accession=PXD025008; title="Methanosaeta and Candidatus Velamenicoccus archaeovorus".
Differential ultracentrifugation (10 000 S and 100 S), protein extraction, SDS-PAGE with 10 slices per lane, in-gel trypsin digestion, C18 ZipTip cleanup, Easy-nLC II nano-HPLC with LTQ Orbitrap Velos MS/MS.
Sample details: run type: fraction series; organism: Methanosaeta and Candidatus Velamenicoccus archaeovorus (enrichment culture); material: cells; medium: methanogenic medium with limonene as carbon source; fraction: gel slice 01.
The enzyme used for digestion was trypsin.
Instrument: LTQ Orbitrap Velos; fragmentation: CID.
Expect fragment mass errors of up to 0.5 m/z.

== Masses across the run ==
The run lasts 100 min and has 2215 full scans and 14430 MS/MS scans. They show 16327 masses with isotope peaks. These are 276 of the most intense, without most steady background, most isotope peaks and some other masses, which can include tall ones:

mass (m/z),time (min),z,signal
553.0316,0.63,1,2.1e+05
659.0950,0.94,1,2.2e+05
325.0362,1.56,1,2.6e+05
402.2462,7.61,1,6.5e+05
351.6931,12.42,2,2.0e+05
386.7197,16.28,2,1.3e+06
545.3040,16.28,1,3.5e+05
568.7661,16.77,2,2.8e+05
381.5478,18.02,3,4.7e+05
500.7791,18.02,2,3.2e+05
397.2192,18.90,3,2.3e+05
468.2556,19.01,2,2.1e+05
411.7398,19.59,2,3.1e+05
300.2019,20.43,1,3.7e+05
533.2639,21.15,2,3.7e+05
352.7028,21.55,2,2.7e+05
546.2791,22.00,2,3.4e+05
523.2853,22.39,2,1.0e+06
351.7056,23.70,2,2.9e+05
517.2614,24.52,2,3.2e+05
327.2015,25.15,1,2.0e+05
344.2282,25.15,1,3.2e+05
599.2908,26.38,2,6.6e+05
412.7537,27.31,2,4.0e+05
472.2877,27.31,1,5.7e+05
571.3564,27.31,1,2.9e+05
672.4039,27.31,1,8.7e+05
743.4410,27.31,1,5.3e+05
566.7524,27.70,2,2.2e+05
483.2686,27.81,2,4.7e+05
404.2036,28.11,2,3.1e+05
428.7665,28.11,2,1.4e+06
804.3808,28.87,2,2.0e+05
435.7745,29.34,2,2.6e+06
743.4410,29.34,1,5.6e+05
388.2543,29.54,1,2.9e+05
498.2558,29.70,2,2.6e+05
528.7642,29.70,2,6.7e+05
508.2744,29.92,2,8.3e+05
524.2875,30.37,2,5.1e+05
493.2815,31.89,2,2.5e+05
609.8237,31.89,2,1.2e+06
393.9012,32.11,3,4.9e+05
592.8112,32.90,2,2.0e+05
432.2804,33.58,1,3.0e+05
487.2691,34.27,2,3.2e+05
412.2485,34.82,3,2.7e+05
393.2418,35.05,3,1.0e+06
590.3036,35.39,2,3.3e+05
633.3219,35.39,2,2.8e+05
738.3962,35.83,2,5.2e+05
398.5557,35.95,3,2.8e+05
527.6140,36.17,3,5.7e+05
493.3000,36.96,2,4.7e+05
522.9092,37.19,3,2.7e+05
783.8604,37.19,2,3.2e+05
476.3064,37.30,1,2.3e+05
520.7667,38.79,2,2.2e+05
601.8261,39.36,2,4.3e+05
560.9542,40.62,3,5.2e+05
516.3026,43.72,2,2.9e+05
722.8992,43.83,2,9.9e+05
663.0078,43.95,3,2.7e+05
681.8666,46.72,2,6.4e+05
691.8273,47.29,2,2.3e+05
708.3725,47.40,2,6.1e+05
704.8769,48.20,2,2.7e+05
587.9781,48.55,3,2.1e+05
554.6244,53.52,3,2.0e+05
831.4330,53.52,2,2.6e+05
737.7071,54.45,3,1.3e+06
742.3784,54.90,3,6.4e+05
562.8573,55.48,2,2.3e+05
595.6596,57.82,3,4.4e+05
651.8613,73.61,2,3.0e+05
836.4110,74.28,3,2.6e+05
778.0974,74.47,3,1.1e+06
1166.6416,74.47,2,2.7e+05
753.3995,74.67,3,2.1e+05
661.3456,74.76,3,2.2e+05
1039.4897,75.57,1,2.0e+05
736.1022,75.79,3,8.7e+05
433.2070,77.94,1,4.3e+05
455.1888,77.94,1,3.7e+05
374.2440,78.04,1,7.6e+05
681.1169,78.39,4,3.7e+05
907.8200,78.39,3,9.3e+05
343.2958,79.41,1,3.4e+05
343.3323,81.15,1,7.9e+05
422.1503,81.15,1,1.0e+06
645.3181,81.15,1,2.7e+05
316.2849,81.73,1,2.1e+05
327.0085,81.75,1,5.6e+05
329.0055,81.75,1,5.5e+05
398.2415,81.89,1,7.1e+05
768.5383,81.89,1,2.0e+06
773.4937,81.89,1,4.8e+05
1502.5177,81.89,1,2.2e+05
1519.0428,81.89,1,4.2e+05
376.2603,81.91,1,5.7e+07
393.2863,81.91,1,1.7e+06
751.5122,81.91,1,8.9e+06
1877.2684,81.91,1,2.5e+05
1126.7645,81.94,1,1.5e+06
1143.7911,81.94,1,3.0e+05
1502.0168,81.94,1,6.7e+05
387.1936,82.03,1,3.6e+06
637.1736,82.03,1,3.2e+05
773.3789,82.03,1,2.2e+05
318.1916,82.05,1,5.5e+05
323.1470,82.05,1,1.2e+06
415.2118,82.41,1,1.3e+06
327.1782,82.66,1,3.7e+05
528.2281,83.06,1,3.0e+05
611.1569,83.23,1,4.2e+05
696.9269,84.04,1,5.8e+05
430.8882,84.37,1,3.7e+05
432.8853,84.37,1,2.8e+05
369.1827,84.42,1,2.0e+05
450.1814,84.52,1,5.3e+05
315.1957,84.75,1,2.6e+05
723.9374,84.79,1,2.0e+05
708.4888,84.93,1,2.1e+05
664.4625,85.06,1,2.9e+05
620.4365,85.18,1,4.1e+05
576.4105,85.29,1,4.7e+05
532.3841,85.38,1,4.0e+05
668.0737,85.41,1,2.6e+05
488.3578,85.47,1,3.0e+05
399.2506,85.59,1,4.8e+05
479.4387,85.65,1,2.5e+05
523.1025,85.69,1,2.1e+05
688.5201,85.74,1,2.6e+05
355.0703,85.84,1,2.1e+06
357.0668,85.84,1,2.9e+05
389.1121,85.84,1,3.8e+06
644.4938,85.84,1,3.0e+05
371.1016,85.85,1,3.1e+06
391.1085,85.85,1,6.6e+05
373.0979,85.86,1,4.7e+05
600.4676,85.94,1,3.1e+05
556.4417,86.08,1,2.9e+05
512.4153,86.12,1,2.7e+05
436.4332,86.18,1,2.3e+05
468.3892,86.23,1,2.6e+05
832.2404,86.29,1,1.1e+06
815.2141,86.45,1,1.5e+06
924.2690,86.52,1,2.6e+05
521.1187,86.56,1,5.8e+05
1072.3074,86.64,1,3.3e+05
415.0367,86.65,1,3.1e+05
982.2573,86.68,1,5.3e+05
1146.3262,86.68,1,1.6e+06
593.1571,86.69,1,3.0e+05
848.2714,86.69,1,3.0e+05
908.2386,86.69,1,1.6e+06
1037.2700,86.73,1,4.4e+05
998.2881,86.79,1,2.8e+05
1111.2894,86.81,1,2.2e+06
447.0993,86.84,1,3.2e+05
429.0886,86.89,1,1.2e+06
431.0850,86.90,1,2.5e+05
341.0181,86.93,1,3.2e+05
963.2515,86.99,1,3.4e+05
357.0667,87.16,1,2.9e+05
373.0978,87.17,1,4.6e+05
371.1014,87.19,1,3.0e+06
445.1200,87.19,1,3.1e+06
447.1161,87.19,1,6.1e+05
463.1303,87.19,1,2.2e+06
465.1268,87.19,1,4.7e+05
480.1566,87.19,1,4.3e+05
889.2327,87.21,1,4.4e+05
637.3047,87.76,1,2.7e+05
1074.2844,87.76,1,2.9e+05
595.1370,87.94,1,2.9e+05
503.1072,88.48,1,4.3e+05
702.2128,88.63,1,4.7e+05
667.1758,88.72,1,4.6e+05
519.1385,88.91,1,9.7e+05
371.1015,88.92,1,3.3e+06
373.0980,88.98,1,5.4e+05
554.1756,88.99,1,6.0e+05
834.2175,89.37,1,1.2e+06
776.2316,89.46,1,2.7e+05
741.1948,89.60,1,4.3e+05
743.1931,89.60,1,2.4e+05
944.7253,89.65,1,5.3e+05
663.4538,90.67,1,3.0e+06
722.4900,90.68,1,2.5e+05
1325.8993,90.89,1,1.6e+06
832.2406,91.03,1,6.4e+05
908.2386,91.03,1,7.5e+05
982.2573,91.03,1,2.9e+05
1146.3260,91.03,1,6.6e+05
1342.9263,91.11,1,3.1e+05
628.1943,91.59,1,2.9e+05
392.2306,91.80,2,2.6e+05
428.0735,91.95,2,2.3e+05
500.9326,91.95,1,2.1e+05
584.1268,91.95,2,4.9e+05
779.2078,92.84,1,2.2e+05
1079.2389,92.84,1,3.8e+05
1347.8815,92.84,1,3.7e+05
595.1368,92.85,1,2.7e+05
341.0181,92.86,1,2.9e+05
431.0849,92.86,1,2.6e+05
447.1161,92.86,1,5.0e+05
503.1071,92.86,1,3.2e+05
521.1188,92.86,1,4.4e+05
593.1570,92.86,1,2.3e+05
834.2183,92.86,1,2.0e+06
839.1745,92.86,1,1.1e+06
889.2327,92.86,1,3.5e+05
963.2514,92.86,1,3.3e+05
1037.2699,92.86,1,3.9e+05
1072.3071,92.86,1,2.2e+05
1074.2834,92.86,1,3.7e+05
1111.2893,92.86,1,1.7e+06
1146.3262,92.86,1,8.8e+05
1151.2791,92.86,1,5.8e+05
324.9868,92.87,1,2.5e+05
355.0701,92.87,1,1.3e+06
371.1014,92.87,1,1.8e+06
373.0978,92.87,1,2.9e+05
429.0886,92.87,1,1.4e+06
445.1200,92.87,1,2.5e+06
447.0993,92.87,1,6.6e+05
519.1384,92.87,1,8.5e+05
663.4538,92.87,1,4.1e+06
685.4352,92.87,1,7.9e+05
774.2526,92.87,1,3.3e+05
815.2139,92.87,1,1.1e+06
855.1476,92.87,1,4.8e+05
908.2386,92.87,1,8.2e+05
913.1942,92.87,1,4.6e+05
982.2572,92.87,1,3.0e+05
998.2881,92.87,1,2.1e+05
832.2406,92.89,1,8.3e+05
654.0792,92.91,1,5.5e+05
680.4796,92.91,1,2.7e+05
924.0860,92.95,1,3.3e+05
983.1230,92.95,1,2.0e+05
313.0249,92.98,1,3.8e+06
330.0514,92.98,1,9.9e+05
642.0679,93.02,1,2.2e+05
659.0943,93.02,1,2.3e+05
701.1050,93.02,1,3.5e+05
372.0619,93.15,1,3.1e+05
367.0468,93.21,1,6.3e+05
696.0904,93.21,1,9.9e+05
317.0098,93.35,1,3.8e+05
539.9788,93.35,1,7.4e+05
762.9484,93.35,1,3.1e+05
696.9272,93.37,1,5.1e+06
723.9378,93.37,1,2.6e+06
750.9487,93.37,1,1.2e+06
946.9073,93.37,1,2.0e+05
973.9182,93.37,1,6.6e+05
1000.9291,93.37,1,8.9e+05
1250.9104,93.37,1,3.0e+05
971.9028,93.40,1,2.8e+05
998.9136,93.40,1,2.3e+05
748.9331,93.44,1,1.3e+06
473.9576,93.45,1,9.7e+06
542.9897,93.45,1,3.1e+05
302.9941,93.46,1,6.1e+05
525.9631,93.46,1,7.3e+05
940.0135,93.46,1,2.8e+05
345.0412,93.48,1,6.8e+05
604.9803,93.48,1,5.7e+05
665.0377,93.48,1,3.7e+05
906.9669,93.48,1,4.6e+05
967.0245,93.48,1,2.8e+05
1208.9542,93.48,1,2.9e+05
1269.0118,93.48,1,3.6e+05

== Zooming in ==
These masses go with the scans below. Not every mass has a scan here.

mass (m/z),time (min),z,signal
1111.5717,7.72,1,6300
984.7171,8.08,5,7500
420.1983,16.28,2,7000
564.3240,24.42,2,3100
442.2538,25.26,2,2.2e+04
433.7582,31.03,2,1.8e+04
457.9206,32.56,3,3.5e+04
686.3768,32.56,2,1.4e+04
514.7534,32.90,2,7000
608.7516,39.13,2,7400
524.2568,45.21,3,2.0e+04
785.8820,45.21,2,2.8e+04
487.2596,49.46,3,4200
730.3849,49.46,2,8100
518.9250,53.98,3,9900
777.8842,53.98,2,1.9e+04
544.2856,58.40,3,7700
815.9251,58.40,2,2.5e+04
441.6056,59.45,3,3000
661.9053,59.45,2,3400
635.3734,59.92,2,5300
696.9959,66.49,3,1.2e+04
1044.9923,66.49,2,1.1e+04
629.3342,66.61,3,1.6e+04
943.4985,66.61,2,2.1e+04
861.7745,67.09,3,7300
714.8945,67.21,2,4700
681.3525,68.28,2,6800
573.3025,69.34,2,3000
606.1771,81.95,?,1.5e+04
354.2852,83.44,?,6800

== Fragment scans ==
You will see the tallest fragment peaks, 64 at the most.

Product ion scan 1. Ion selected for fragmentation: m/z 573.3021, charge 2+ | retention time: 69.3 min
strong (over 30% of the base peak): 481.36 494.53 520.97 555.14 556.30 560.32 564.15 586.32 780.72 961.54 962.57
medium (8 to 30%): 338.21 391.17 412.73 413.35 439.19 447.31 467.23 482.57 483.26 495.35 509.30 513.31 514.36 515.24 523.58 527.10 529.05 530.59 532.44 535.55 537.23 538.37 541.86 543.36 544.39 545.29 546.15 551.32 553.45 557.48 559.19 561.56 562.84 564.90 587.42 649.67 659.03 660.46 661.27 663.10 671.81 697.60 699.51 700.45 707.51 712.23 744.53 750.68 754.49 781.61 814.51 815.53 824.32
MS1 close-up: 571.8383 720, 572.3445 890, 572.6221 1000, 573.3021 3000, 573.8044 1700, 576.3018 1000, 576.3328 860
Identified fragments:
338.21 → y2+ +YR
439.19 → y3+ +T
586.32 → y4+ +F
699.51 → y5+ +I
814.51 → y6+ +D
961.54 → y7+ +F
481.36 → y7++
447.31 → b4+
560.32 → b5+ +I
707.51 → b6+ +F
564.15 → prec-H2O++
587.42 → y4+ M+1
815.53 → y6+ M+1
962.57 → y7+ M+1
First choice: LAFDIFTYR - 99%

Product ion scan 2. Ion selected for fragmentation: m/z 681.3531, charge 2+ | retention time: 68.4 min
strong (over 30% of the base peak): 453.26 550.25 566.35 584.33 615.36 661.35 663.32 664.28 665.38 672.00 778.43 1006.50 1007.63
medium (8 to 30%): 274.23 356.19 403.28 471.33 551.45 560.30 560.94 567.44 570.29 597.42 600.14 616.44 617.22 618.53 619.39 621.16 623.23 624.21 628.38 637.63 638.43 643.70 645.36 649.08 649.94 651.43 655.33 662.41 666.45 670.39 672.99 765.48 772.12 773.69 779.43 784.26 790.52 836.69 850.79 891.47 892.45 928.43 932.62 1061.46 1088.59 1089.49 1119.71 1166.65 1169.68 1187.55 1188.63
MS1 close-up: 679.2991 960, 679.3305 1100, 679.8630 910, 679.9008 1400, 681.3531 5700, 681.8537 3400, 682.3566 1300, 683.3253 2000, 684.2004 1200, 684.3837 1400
Identified fragments:
274.23 → y2+ +VR
403.28 → y3+ +E
550.25 → y4+ +M[+15.9949]
778.43 → y6+ +VE
891.47 → y7+ +L
1006.50 → y8+ +D
1119.71 → y9+ +I
560.30 → y9++
356.19 → b3+ +ELI
471.33 → b4+ +D
584.33 → b5+ +L
1088.59 → b9+
1187.55 → b10+ +V
453.26 → b4-H2O+
566.35 → b5-H2O+
665.38 → b6-H2O+
1169.68 → b10-H2O+
672.00 → prec-H2O++
551.45 → y4+ M+1
567.44 → b5-H2O+ M+1
666.45 → b6-H2O+ M+1
779.43 → y6+ M+1
892.45 → y7+ M+1
1007.63 → y8+ M+1
1188.63 → b10+ M+1
First choice: ELIDLVEM[+15.9949]EVR - 99%

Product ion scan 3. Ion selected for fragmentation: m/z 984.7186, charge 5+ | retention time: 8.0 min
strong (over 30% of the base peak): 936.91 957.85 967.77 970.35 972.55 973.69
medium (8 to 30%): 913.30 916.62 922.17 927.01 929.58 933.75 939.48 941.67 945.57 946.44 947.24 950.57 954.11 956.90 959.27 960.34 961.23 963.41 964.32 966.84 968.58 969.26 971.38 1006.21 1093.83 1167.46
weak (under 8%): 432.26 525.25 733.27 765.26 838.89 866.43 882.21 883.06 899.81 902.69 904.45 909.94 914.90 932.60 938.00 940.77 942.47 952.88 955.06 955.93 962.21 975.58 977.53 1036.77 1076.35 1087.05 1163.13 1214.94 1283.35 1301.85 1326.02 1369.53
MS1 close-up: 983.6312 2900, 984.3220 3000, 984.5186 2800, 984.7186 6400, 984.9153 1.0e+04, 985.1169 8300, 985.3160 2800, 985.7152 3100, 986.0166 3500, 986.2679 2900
Identified fragments: none
First choice: none found

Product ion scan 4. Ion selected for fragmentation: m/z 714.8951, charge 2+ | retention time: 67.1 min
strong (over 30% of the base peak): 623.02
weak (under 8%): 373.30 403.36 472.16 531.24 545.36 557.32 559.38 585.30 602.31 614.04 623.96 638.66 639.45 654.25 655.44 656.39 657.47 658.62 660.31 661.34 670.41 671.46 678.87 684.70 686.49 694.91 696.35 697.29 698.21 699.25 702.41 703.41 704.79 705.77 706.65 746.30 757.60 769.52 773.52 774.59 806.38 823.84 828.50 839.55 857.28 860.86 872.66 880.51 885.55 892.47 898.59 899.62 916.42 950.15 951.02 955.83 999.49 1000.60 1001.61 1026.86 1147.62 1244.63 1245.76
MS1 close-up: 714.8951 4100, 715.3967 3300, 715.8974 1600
Identified fragments:
531.24 → y4+
660.31 → y5+ +E
773.52 → y6+ +L
872.66 → y7+ +V
1000.60 → y8+ +Q
623.02 → y10++ +PF
658.62 → y11++ +A
557.32 → b5+
656.39 → b6+ +V
769.52 → b7+ +L
614.04 → y10-H2O++
657.47 → b6+ M+1
661.34 → y5+ M+1
774.59 → y6+ M+1
1001.61 → y8+ M+1
First choice: IAPFQVLEQIDR - 99%

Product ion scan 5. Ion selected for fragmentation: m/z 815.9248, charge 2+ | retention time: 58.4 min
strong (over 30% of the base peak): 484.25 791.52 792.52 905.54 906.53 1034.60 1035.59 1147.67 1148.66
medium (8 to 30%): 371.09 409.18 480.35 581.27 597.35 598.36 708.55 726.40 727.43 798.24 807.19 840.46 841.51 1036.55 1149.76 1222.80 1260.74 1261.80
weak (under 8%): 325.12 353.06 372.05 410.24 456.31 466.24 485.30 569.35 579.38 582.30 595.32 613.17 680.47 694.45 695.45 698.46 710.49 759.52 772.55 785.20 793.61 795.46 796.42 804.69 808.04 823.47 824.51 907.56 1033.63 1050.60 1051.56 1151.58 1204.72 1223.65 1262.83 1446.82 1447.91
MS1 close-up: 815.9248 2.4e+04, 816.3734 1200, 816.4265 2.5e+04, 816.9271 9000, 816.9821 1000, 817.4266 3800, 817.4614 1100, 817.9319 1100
Identified fragments:
409.18 → y3+ +SFR
480.35 → y4+ +A
581.27 → y5+ +T
694.45 → y6+ +I
791.52 → y7+ +P
905.54 → y8+ +N
1034.60 → y9+ +E
1147.67 → y10+ +I
1260.74 → y11+ +I
1446.82 → y13+ +GE
371.09 → b4+
484.25 → b5+ +I
597.35 → b6+ +I
726.40 → b7+ +E
840.46 → b8+ +N
1050.60 → b10+ +PI
1151.58 → b11+ +T
1222.80 → b12+ +A
353.06 → b4-H2O+
466.24 → b5-H2O+
579.38 → b6-H2O+
708.55 → b7-H2O+
823.47 → b8-NH3+
1033.63 → b10-NH3+
1204.72 → b12-H2O+
456.31 → a5+
569.35 → a6+
698.46 → a7+
807.19 → prec-H2O++
372.05 → b4+ M+1
410.24 → y3+ M+1
485.30 → b5+ M+1
582.30 → y5+ M+1
598.36 → b6+ M+1
727.43 → b7+ M+1
792.52 → y7+ M+1
841.51 → b8+ M+1
906.53 → y8+ M+1
1035.59 → y9+ M+1
1051.56 → b10+ M+1
1148.66 → y10+ M+1
1223.65 → b12+ M+1
1261.80 → y11+ M+1
First choice: PSGEIIENPITASFR - 99%

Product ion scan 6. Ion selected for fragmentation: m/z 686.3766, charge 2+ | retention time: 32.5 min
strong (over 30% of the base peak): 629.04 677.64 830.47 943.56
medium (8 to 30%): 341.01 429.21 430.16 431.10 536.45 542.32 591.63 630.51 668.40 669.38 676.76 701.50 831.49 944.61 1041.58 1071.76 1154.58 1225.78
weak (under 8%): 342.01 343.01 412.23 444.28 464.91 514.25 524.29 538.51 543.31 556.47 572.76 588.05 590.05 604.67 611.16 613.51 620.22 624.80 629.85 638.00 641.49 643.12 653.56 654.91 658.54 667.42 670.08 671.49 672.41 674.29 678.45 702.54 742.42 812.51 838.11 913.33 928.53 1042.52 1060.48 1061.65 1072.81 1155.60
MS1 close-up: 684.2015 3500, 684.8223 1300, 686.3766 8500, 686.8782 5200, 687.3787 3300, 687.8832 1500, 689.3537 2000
Identified fragments:
444.28 → y4+
630.51 → y6+ +GE
701.50 → y7+ +A
830.47 → y8+ +E
943.56 → y9+ +I
1071.76 → y10+ +K
536.45 → y10++
629.04 → y12++ +GQ
429.21 → b4+
542.32 → b5+ +I
671.49 → b6+ +E
742.42 → b7+ +A
928.53 → b9+ +GE
1041.58 → b10+ +L
1154.58 → b11+ +I
1225.78 → b12+ +A
556.47 → y5-NH3+
812.51 → y8-H2O+
591.63 → y11-H2O++
412.23 → b4-NH3+
524.29 → b5-H2O+
677.64 → prec-H2O++
543.31 → b5+ M+1
702.54 → y7+ M+1
831.49 → y8+ M+1
944.61 → y9+ M+1
1042.52 → b10+ M+1
1072.81 → y10+ M+1
1155.60 → b11+ M+1
First choice: DGQKIEAGELIAK - 99%

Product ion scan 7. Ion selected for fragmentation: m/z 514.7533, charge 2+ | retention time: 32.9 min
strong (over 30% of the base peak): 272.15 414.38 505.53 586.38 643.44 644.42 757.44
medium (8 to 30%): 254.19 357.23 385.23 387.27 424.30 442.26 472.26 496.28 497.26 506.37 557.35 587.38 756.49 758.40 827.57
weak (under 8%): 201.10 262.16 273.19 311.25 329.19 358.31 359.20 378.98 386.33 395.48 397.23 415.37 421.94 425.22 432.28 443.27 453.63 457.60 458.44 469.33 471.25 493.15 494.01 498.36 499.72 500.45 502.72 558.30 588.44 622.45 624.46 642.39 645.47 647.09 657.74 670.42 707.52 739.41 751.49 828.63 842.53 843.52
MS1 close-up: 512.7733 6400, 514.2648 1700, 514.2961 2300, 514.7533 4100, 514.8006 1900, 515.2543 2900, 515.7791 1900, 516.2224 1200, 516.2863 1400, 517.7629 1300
Identified fragments:
272.15 → y2+ +PR
387.27 → y3+ +D
500.45 → y4+ +L
557.35 → y5+ +G
670.42 → y6+ +L
842.53 → y8+ +GD
359.20 → b4+
472.26 → b5+ +L
642.39 → b7+ +GL
757.44 → b8+ +D
254.19 → y2-H2O+
739.41 → b8-H2O+
505.53 → prec-H2O++
558.30 → y5+ M+1
758.40 → b8+ M+1
843.52 → y8+ M+1
First choice: GEGDLGLDPR - 99%

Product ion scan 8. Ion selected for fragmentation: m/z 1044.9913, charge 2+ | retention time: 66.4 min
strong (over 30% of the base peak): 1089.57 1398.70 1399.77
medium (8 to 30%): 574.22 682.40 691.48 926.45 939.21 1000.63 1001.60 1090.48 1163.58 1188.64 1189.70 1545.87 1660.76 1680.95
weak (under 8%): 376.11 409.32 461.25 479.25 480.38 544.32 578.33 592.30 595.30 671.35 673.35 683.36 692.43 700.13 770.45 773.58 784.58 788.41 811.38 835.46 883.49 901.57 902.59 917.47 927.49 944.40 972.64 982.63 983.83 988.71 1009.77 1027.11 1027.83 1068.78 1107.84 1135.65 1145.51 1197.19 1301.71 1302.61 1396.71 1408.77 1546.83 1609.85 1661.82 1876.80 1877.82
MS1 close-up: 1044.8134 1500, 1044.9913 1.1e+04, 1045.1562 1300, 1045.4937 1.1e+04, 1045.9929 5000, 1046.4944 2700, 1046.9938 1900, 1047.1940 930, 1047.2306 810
Identified fragments:
409.32 → y3+ +SFR
480.38 → y4+ +A
595.30 → y5+ +D
682.40 → y6+ +S
811.38 → y7+ +E
926.45 → y8+ +D
1089.57 → y9+ +Y
1188.64 → y10+ +V
1301.71 → y11+ +L
1398.70 → y12+ +P
700.13 → y12++
1545.87 → y13+ +F
773.58 → y13++
1660.76 → y14+ +D
1876.80 → y16+ +SE
939.21 → y16++
988.71 → y17++ +V
544.32 → b5+
691.48 → b6+ +F
788.41 → b7+ +P
901.57 → b8+ +L
1000.63 → b9+ +V
1163.58 → b10+ +Y
1609.85 → b14+
1680.95 → b15+ +A
578.33 → y5-NH3+
673.35 → b6-H2O+
770.45 → b7-H2O+
883.49 → b8-H2O+
982.63 → b9-H2O+
972.64 → a9+
1135.65 → a10+
683.36 → y6+ M+1
692.43 → b6+ M+1
902.59 → b8+ M+1
927.49 → y8+ M+1
983.83 → b9-H2O+ M+1
1001.60 → b9+ M+1
1090.48 → y9+ M+1
1189.70 → y10+ M+1
1302.61 → y11+ M+1
1399.77 → y12+ M+1
1546.83 → y13+ M+1
1661.82 → y14+ M+1
First choice: IVSEDFPLVYDESDASFR - 99%

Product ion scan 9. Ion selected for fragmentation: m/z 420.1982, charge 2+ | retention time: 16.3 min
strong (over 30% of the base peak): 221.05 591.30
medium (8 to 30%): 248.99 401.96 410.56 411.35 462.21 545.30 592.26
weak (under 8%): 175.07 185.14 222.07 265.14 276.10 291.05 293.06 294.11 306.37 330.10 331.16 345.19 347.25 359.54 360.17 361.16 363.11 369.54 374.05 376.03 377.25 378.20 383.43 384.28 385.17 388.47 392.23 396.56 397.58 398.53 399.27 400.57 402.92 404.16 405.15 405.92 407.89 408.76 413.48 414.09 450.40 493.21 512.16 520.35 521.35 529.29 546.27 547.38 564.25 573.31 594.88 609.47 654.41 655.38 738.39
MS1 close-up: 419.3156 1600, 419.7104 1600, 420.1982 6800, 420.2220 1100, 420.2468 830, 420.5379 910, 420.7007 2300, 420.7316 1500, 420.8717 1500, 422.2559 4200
Identified fragments:
175.07 → y1+ +R
276.10 → y2+ +T
347.25 → y3+ +A
462.21 → y4+ +D
591.30 → y5+ +E
738.39 → y6+ +F
248.99 → b2+ +TF
378.20 → b3+ +E
573.31 → y5-H2O+
221.05 → a2+
411.35 → prec-H2O++
592.26 → y5+ M+1
First choice: TFEDATR - 99%

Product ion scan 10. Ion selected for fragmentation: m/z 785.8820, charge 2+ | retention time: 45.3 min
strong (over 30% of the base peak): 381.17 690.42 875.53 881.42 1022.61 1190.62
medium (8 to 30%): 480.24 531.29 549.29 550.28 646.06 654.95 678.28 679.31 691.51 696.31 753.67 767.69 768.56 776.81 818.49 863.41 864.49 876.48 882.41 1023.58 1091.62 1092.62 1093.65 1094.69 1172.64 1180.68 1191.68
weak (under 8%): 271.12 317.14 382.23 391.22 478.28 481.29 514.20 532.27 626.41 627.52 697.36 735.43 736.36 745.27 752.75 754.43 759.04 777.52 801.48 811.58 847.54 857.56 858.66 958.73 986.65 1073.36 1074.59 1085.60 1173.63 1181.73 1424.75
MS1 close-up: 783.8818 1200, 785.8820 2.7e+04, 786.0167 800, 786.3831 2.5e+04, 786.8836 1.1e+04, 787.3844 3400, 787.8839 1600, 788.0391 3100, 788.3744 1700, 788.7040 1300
Identified fragments:
381.17 → y3+ +SM[+15.9949]K
480.24 → y4+ +V
690.42 → y6+ +PI
818.49 → y7+ +Q
875.53 → y8+ +G
1022.61 → y9+ +F
1093.65 → y10+ +A
1180.68 → y11+ +S
654.95 → y12++ +Q
391.22 → b3+ +FDQ
478.28 → b4+ +S
549.29 → b5+ +A
696.31 → b6+ +F
881.42 → b8+ +GQ
1091.62 → b10+ +PI
1190.62 → b11+ +V
1424.75 → b13+ +SM[+15.9949]
801.48 → y7-NH3+
857.56 → y8-H2O+
646.06 → y12-H2O++
531.29 → b5-H2O+
678.28 → b6-H2O+
735.43 → b7-H2O+
863.41 → b8-H2O+
864.49 → b8-NH3+
1074.59 → b10-NH3+
1172.64 → b11-H2O+
776.81 → prec-H2O++
382.23 → y3+ M+1
481.29 → y4+ M+1
691.51 → y6+ M+1
697.36 → b6+ M+1
858.66 → y8-H2O+ M+1
876.48 → y8+ M+1
882.41 → b8+ M+1
1023.58 → y9+ M+1
1092.62 → b10+ M+1
1094.69 → y10+ M+1
1181.73 → y11+ M+1
1191.68 → b11+ M+1
First choice: FDQSAFGQPIVSM[+15.9949]K - 99%

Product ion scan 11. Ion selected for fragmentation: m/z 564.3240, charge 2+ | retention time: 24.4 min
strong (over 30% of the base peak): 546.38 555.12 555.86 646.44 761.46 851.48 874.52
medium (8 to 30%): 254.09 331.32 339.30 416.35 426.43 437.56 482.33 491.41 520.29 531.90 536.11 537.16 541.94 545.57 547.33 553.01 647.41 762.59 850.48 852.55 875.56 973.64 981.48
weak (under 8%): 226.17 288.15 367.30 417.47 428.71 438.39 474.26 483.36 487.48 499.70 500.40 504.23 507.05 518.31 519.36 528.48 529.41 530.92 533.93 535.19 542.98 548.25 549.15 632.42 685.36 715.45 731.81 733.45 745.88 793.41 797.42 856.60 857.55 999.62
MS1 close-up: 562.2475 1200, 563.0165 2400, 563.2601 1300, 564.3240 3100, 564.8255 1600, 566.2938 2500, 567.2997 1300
Identified fragments:
416.35 → y3+ +IRK
545.57 → y4+ +E
646.44 → y5+ +T
761.46 → y6+ +D
874.52 → y7+ +L
973.64 → y8+ +V
487.48 → y8++
536.11 → y9++ +P
254.09 → b3+ +GPV
367.30 → b4+ +L
482.33 → b5+ +D
981.48 → b9+
491.41 → b9++
856.60 → y7-H2O+
226.17 → a3+
339.30 → a4+
555.12 → prec-H2O++
647.41 → y5+ M+1
762.59 → y6+ M+1
875.56 → y7+ M+1
First choice: GPVLDTEIRK - 99%

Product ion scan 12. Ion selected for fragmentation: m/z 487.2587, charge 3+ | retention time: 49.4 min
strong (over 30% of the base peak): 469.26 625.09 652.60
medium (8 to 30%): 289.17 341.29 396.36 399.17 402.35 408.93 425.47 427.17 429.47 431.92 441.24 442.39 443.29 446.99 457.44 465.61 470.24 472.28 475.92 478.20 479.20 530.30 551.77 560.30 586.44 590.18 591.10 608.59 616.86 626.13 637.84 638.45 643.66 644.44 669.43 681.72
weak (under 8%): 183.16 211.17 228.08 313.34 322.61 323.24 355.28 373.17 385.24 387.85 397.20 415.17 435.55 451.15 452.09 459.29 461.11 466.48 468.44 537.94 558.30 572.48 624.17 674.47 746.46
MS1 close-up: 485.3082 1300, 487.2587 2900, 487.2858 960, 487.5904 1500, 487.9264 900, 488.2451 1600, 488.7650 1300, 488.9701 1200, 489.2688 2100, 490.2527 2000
Identified fragments:
289.17 → y2+ +NR
402.35 → y3+ +I
530.30 → y4+ +Q
644.44 → y5+ +N
396.36 → y6++ +F
431.92 → y7++ +A
560.30 → y9++ +QE
616.86 → y10++ +I
652.60 → y11++ +A
228.08 → b3+ +GVA
341.29 → b4+ +I
469.26 → b5+ +Q
669.43 → b7+ +EA
408.93 → b8++ +F
586.44 → b11++ +NQI
385.24 → y3-NH3+
643.66 → b12++ or y11-H2O++
470.24 → b5+ M+1
First choice: GVAIQEAFNQINR - 99%

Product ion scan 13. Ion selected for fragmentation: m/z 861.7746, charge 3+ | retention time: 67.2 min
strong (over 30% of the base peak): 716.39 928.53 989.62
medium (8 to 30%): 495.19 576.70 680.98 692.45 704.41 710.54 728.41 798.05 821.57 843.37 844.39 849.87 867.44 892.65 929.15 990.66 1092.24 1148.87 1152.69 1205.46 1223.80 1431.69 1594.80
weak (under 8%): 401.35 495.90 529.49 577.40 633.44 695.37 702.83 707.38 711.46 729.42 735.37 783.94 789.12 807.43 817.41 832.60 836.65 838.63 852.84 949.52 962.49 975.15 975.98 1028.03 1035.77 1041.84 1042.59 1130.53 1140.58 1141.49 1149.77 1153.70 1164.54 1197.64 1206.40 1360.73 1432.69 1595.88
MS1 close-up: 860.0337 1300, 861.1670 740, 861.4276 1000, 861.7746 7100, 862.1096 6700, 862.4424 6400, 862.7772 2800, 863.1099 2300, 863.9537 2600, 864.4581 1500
Identified fragments:
401.35 → y3+ +LIR
529.49 → y5+ +GA
692.45 → y6+ +Y
821.57 → y7+ +E
892.65 → y8+ +A
989.62 → y9+ +P
495.19 → y9++
1152.69 → y10+ +Y
1223.80 → y11+ +A
928.53 → y17++
728.41 → b8+
1140.58 → b12+
1197.64 → b13+ +G
1360.73 → b14+ +Y
680.98 → b14++
1431.69 → b15+ +A
716.39 → b15++
1594.80 → b16+ +Y
798.05 → b16++
1028.03 → b20++
1092.24 → b22++ +GA
1148.87 → b23++ +L
1205.46 → b24++ +I
807.43 → b9-H2O+
707.38 → b15-H2O++
789.12 → b16-H2O++
729.42 → b8+ M+1
990.66 → y9+ M+1
1153.70 → y10+ M+1
1432.69 → b15+ M+1
1595.88 → b16+ M+1
First choice: AGATTVNIPDTVGYAYPAEYGALIR - 99%

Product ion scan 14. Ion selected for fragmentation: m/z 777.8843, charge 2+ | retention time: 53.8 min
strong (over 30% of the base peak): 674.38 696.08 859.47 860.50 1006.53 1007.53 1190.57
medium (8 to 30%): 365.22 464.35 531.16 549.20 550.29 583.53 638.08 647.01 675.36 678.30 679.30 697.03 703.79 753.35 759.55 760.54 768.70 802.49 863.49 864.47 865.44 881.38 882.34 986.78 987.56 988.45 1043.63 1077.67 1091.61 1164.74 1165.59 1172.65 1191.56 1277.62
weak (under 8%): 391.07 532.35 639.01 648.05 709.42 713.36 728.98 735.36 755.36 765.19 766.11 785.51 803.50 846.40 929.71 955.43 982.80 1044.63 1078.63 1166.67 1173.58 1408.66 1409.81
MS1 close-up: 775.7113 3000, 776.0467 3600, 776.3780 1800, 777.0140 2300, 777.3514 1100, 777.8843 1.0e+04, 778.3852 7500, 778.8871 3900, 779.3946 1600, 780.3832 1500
Compared with scan 10, the neutral mass is about 16.00 Da lighter. Recurring here: that scan's b3+, b5+, b8+, b10+ and b11+. Shifted by that mass: scan 10's b13+ to 1408.66, y3+ to 365.22, y4+ to 464.35, y6+ to 674.38, y7+ to 802.49.
Identified fragments:
365.22 → y3+ +SMK
464.35 → y4+ +V
674.38 → y6+ +PI
802.49 → y7+ +Q
859.47 → y8+ +G
1006.53 → y9+ +F
1077.67 → y10+ +A
1164.74 → y11+ +S
647.01 → y12++ +Q
391.07 → b3+ +FDQ
549.20 → b5+ +SA
753.35 → b7+ +FG
881.38 → b8+ +Q
1091.61 → b10+ +PI
1190.57 → b11+ +V
1277.62 → b12+ +S
1408.66 → b13+ +M
785.51 → y7-NH3+
531.16 → b5-H2O+
678.30 → b6-H2O+
735.36 → b7-H2O+
1172.65 → b11-H2O+
768.70 → prec-H2O++
550.29 → b5+ M+1
675.36 → y6+ M+1
803.50 → y7+ M+1
860.50 → y8+ M+1
882.34 → b8+ M+1
1007.53 → y9+ M+1
1078.63 → y10+ M+1
1165.59 → y11+ M+1
1191.56 → b11+ M+1
1409.81 → b13+ M+1
First choice: FDQSAFGQPIVSMK - 99%

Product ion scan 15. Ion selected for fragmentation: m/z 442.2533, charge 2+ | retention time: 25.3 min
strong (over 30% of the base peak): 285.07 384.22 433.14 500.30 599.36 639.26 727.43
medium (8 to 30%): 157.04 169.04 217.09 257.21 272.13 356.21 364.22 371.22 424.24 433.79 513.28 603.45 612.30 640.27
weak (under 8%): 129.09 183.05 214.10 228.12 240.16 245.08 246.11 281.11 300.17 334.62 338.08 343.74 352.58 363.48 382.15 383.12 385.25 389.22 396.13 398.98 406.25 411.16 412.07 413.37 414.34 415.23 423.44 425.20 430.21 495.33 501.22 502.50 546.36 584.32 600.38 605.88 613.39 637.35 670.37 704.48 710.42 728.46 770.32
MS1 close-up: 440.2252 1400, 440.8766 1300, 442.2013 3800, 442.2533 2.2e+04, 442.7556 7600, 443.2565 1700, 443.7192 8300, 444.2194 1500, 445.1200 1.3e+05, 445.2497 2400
Identified fragments:
272.13 → y2+ +PR
371.22 → y3+ +V
500.30 → y4+ +E
599.36 → y5+ +V
670.37 → y6+ +A
727.43 → y7+ +G
364.22 → y7++
157.04 → b2+ +GV
214.10 → b3+ +G
285.07 → b4+ +A
384.22 → b5+ +V
513.28 → b6+ +E
612.30 → b7+ +V
710.42 → y7-NH3+
495.33 → b6-H2O+
129.09 → a2+
356.21 → a5+
584.32 → a7+
433.14 → prec-H2O++
385.25 → b5+ M+1
501.22 → y4+ M+1
600.38 → y5+ M+1
613.39 → b7+ M+1
728.46 → y7+ M+1
First choice: GVGAVEVPR - 99%

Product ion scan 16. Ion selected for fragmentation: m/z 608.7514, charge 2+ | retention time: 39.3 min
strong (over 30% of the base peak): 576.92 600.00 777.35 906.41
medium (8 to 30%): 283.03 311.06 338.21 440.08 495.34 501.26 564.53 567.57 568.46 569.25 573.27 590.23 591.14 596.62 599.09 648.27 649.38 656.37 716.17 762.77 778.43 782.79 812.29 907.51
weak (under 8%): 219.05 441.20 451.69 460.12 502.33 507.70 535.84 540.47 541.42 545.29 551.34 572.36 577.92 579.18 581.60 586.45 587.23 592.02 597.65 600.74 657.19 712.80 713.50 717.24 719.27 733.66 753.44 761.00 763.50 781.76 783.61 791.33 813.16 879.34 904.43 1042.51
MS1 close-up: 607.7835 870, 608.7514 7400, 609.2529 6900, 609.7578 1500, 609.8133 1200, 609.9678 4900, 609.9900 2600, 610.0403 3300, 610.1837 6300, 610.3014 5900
Identified fragments:
338.21 → y2+ +YR
501.26 → y3+ +Y
648.27 → y4+ +F
777.35 → y5+ +E
906.41 → y6+ +E
311.06 → b2+ +M[+15.9949]Y
440.08 → b3+ +E
569.25 → b4+ +E
716.17 → b5+ +F
879.34 → b6+ +Y
1042.51 → b7+ +Y
283.03 → a2+
600.00 → prec-H2O++
441.20 → b3+ M+1
502.33 → y3+ M+1
649.38 → y4+ M+1
717.24 → b5+ M+1
778.43 → y5+ M+1
907.51 → y6+ M+1
First choice: M[+15.9949]YEEFYYR - 99%

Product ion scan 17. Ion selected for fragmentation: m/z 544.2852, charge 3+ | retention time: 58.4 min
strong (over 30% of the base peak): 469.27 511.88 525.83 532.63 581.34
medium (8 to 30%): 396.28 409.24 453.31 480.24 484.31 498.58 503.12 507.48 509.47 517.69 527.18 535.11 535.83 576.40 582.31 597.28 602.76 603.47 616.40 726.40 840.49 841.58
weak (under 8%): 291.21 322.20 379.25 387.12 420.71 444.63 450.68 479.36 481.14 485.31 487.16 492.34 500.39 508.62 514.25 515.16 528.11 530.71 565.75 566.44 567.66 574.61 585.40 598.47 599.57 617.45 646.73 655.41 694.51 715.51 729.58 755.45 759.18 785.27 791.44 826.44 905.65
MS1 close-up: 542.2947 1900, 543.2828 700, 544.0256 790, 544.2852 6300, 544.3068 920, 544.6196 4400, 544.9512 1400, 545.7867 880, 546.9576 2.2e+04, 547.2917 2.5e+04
The same neutral mass as scan 5, in a different charge state and at about the same time. The peaks in common include that scan's b7+, b8+, y3+, y4+, y5+, y6+, y7+ and y8+.
Identified fragments:
322.20 → y2+ +FR
409.24 → y3+ +S
480.24 → y4+ +A
581.34 → y5+ +T
694.51 → y6+ +I
791.44 → y7+ +P
396.28 → y7++
905.65 → y8+ +N
453.31 → y8++
517.69 → y9++ +E
484.31 → b5+
597.28 → b6+ +I
726.40 → b7+ +E
840.49 → b8+ +N
420.71 → b8++
469.27 → b9++ +P
525.83 → b10++ +I
576.40 → b11++ +T
655.41 → b13++ +AS
481.14 → y4+ M+1
485.31 → b5+ M+1
582.31 → y5+ M+1
598.47 → b6+ M+1
841.58 → b8+ M+1
First choice: PSGEIIENPITASFR - 99%

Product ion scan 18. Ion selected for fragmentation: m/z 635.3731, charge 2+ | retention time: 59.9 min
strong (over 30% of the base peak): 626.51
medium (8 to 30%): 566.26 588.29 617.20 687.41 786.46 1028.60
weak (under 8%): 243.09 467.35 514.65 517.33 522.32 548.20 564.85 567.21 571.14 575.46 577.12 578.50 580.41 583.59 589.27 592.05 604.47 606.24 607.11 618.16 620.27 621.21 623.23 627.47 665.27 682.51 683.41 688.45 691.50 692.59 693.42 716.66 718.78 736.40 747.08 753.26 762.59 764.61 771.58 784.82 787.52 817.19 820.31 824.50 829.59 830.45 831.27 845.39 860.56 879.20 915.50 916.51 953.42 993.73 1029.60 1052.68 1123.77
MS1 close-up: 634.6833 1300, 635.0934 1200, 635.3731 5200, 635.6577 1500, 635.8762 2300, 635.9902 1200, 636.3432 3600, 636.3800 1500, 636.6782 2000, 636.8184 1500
Identified fragments:
517.33 → y4+
588.29 → y5+ +A
687.41 → y6+ +V
786.46 → y7+ +V
915.50 → y8+ +E
1028.60 → y9+ +L
682.51 → b6+
243.09 → y2-NH3+
467.35 → b4-NH3+
566.26 → b5-NH3+
736.40 → b7-NH3+
626.51 → prec-H2O++
567.21 → b5-NH3+ M+1
589.27 → y5+ M+1
688.45 → y6+ M+1
787.52 → y7+ M+1
916.51 → y8+ M+1
1029.60 → y9+ M+1
First choice: QILEVVAQELK - 99%

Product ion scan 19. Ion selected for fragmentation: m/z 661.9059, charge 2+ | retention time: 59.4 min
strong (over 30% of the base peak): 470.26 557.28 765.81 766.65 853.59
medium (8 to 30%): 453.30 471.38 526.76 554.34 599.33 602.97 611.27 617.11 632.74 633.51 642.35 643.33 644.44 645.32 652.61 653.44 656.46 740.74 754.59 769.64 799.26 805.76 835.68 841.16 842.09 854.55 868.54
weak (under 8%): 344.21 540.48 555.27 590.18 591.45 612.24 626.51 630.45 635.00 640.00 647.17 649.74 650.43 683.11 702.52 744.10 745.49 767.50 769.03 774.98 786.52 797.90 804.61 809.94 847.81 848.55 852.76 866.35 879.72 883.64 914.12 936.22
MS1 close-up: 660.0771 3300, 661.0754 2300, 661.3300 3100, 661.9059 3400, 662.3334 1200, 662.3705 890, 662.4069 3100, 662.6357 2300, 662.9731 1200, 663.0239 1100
Identified fragments:
470.26 → y4+
557.28 → y5+ +S
656.46 → y6+ +V
868.54 → y8+ +VL
554.34 → b5+
853.59 → b8+ +LVS
453.30 → y4-NH3+
471.38 → y4+ M+1
555.27 → b5+ M+1
854.55 → b8+ M+1
First choice: LIDIVLVSPPTR - 90%

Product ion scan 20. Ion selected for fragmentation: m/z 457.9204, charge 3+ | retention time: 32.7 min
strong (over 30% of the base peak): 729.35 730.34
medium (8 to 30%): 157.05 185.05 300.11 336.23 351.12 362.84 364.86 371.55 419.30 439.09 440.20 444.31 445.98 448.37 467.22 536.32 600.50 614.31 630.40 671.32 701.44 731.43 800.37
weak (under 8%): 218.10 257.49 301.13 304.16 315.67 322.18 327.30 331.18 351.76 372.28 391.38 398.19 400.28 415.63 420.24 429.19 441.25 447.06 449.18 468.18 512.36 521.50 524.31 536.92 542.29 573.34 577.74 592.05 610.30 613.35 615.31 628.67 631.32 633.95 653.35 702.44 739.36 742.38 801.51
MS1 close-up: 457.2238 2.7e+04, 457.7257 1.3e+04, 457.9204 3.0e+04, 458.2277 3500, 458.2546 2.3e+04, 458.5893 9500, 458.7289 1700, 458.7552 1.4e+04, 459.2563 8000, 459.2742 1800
Same neutral mass as scan 6, in a different charge state and at about the same time. Recurring here: scan 6's b4+, b5+, b6+, b7+, y4+, y6+, y7+ and y10++.
Identified fragments:
218.10 → y2+ +AK
331.18 → y3+ +I
444.31 → y4+ +L
573.34 → y5+ +E
630.40 → y6+ +G
315.67 → y6++
701.44 → y7+ +A
351.12 → y7++
536.32 → y10++ +KIE
600.50 → y11++ +Q
429.19 → b4+
542.29 → b5+ +I
671.32 → b6+ +E
336.23 → b6++
742.38 → b7+ +A
371.55 → b7++
400.28 → b8++ +G
524.31 → b5-H2O+
362.84 → b7-H2O++
631.32 → y6+ M+1
702.44 → y7+ M+1
First choice: DGQKIEAGELIAK - 99%

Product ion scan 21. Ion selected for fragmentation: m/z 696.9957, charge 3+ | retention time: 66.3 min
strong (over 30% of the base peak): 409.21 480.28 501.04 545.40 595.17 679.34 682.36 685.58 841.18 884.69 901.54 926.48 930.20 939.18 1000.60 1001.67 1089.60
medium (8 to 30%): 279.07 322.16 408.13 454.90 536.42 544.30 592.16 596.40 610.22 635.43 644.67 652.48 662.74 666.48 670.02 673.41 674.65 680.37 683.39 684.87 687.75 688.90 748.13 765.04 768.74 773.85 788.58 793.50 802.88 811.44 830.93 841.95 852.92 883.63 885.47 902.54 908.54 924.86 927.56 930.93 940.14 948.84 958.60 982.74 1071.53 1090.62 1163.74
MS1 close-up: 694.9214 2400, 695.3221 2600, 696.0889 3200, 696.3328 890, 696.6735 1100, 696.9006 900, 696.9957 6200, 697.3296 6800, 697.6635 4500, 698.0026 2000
Same neutral mass as scan 8, at another charge and at about the same time. The peaks in common include scan 8's b10+, y3+, y4+, y6+, y7+, y8+, y9+ and y16++.
Identified fragments:
322.16 → y2+ +FR
409.21 → y3+ +S
480.28 → y4+ +A
682.36 → y6+ +SD
811.44 → y7+ +E
926.48 → y8+ +D
1089.60 → y9+ +Y
545.40 → y9++
830.93 → y14++
939.18 → y16++ +SE
544.30 → b5+
788.58 → b7+ +FP
901.54 → b8+ +L
1000.60 → b9+ +V
501.04 → b9++
1163.74 → b10+ +Y
748.13 → b13++ +DES
841.18 → b15++ +DA
884.69 → b16++ +S
1071.53 → y9-H2O+
536.42 → y9-H2O++
673.41 → b6-H2O+
595.17 → y10++ or y5+
683.39 → y6+ M+1
902.54 → b8+ M+1
927.56 → y8+ M+1
1001.67 → b9+ M+1
1090.62 → y9+ M+1
First choice: IVSEDFPLVYDESDASFR - 99%

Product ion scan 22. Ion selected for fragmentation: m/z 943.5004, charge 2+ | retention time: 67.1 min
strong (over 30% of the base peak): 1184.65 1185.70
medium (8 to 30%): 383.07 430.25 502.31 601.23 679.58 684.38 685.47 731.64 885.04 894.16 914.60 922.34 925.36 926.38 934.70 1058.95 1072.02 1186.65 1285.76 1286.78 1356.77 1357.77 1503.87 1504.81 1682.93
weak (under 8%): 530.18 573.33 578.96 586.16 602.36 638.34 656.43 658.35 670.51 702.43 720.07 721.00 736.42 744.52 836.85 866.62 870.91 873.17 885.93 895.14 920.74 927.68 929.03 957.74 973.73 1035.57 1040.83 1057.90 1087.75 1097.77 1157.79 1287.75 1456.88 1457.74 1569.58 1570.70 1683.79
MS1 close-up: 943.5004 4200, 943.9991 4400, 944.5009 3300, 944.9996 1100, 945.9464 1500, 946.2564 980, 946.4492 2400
Identified fragments:
430.25 → y4+
1087.75 → y10+
1184.65 → y11+ +P
1285.76 → y12+ +T
1356.77 → y13+ +A
1503.87 → y14+ +F
894.16 → y17++ +PGE
383.07 → b4+
530.18 → b5+ +F
601.23 → b6+ +A
702.43 → b7+ +T
914.60 → b9+ +PD
1456.88 → b14+
1682.93 → b16+ +IL
885.04 → y17-H2O++
684.38 → b7-H2O+
502.31 → a5+
573.33 → a6+
934.70 → prec-H2O++
685.47 → b7-H2O+ M+1
1185.70 → y11+ M+1
1286.78 → y12+ M+1
1457.74 → b14+ M+1
1504.81 → y14+ M+1
1683.79 → b16+ M+1
First choice: VPGEFATPDEINSVILGK - 99%

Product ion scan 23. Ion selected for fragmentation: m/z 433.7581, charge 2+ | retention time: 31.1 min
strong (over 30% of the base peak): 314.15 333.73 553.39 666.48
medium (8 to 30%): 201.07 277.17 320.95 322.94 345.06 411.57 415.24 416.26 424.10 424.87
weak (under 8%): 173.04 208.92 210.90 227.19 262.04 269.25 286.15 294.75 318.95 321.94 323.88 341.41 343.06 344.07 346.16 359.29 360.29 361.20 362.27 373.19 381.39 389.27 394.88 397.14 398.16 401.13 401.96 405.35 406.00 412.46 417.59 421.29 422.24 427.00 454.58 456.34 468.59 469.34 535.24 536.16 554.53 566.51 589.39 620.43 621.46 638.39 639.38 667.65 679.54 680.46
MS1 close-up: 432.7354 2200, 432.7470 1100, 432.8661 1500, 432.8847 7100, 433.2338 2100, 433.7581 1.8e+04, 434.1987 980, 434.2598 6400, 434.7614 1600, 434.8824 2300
Identified fragments:
359.29 → y3+ +LAR
456.34 → y4+ +P
553.39 → y5+ +P
277.17 → y5++
666.48 → y6+ +L
333.73 → y6++
201.07 → b2+ +AE
314.15 → b3+ +L
173.04 → a2+
286.15 → a3+
554.53 → y5+ M+1
667.65 → y6+ M+1
First choice: AELPPLAR - 95%

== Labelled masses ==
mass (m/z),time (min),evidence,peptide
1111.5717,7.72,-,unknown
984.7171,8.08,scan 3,unknown
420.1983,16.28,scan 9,TFEDATR
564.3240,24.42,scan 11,GPVLDTEIRK
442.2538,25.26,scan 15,GVGAVEVPR
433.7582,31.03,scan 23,AELPPLAR
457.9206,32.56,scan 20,DGQKIEAGELIAK
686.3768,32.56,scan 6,DGQKIEAGELIAK
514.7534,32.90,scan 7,GEGDLGLDPR
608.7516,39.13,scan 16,M[+15.9949]YEEFYYR
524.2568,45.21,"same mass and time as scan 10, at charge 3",FDQSAFGQPIVSM[+15.9949]K
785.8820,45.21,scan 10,FDQSAFGQPIVSM[+15.9949]K
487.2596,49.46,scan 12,GVAIQEAFNQINR
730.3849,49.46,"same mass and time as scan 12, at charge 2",GVAIQEAFNQINR
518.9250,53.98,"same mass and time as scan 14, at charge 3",FDQSAFGQPIVSMK
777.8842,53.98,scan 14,FDQSAFGQPIVSMK
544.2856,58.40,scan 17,PSGEIIENPITASFR
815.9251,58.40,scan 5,PSGEIIENPITASFR
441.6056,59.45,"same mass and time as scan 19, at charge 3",LIDIVLVSPPTR
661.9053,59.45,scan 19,LIDIVLVSPPTR
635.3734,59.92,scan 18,QILEVVAQELK
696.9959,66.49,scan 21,IVSEDFPLVYDESDASFR
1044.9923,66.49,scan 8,IVSEDFPLVYDESDASFR
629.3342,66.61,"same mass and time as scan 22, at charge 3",VPGEFATPDEINSVILGK
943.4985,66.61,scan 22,VPGEFATPDEINSVILGK
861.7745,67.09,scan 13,AGATTVNIPDTVGYAYPAEYGALIR
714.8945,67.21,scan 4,IAPFQVLEQIDR
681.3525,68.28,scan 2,ELIDLVEM[+15.9949]EVR
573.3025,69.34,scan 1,LAFDIFTYR
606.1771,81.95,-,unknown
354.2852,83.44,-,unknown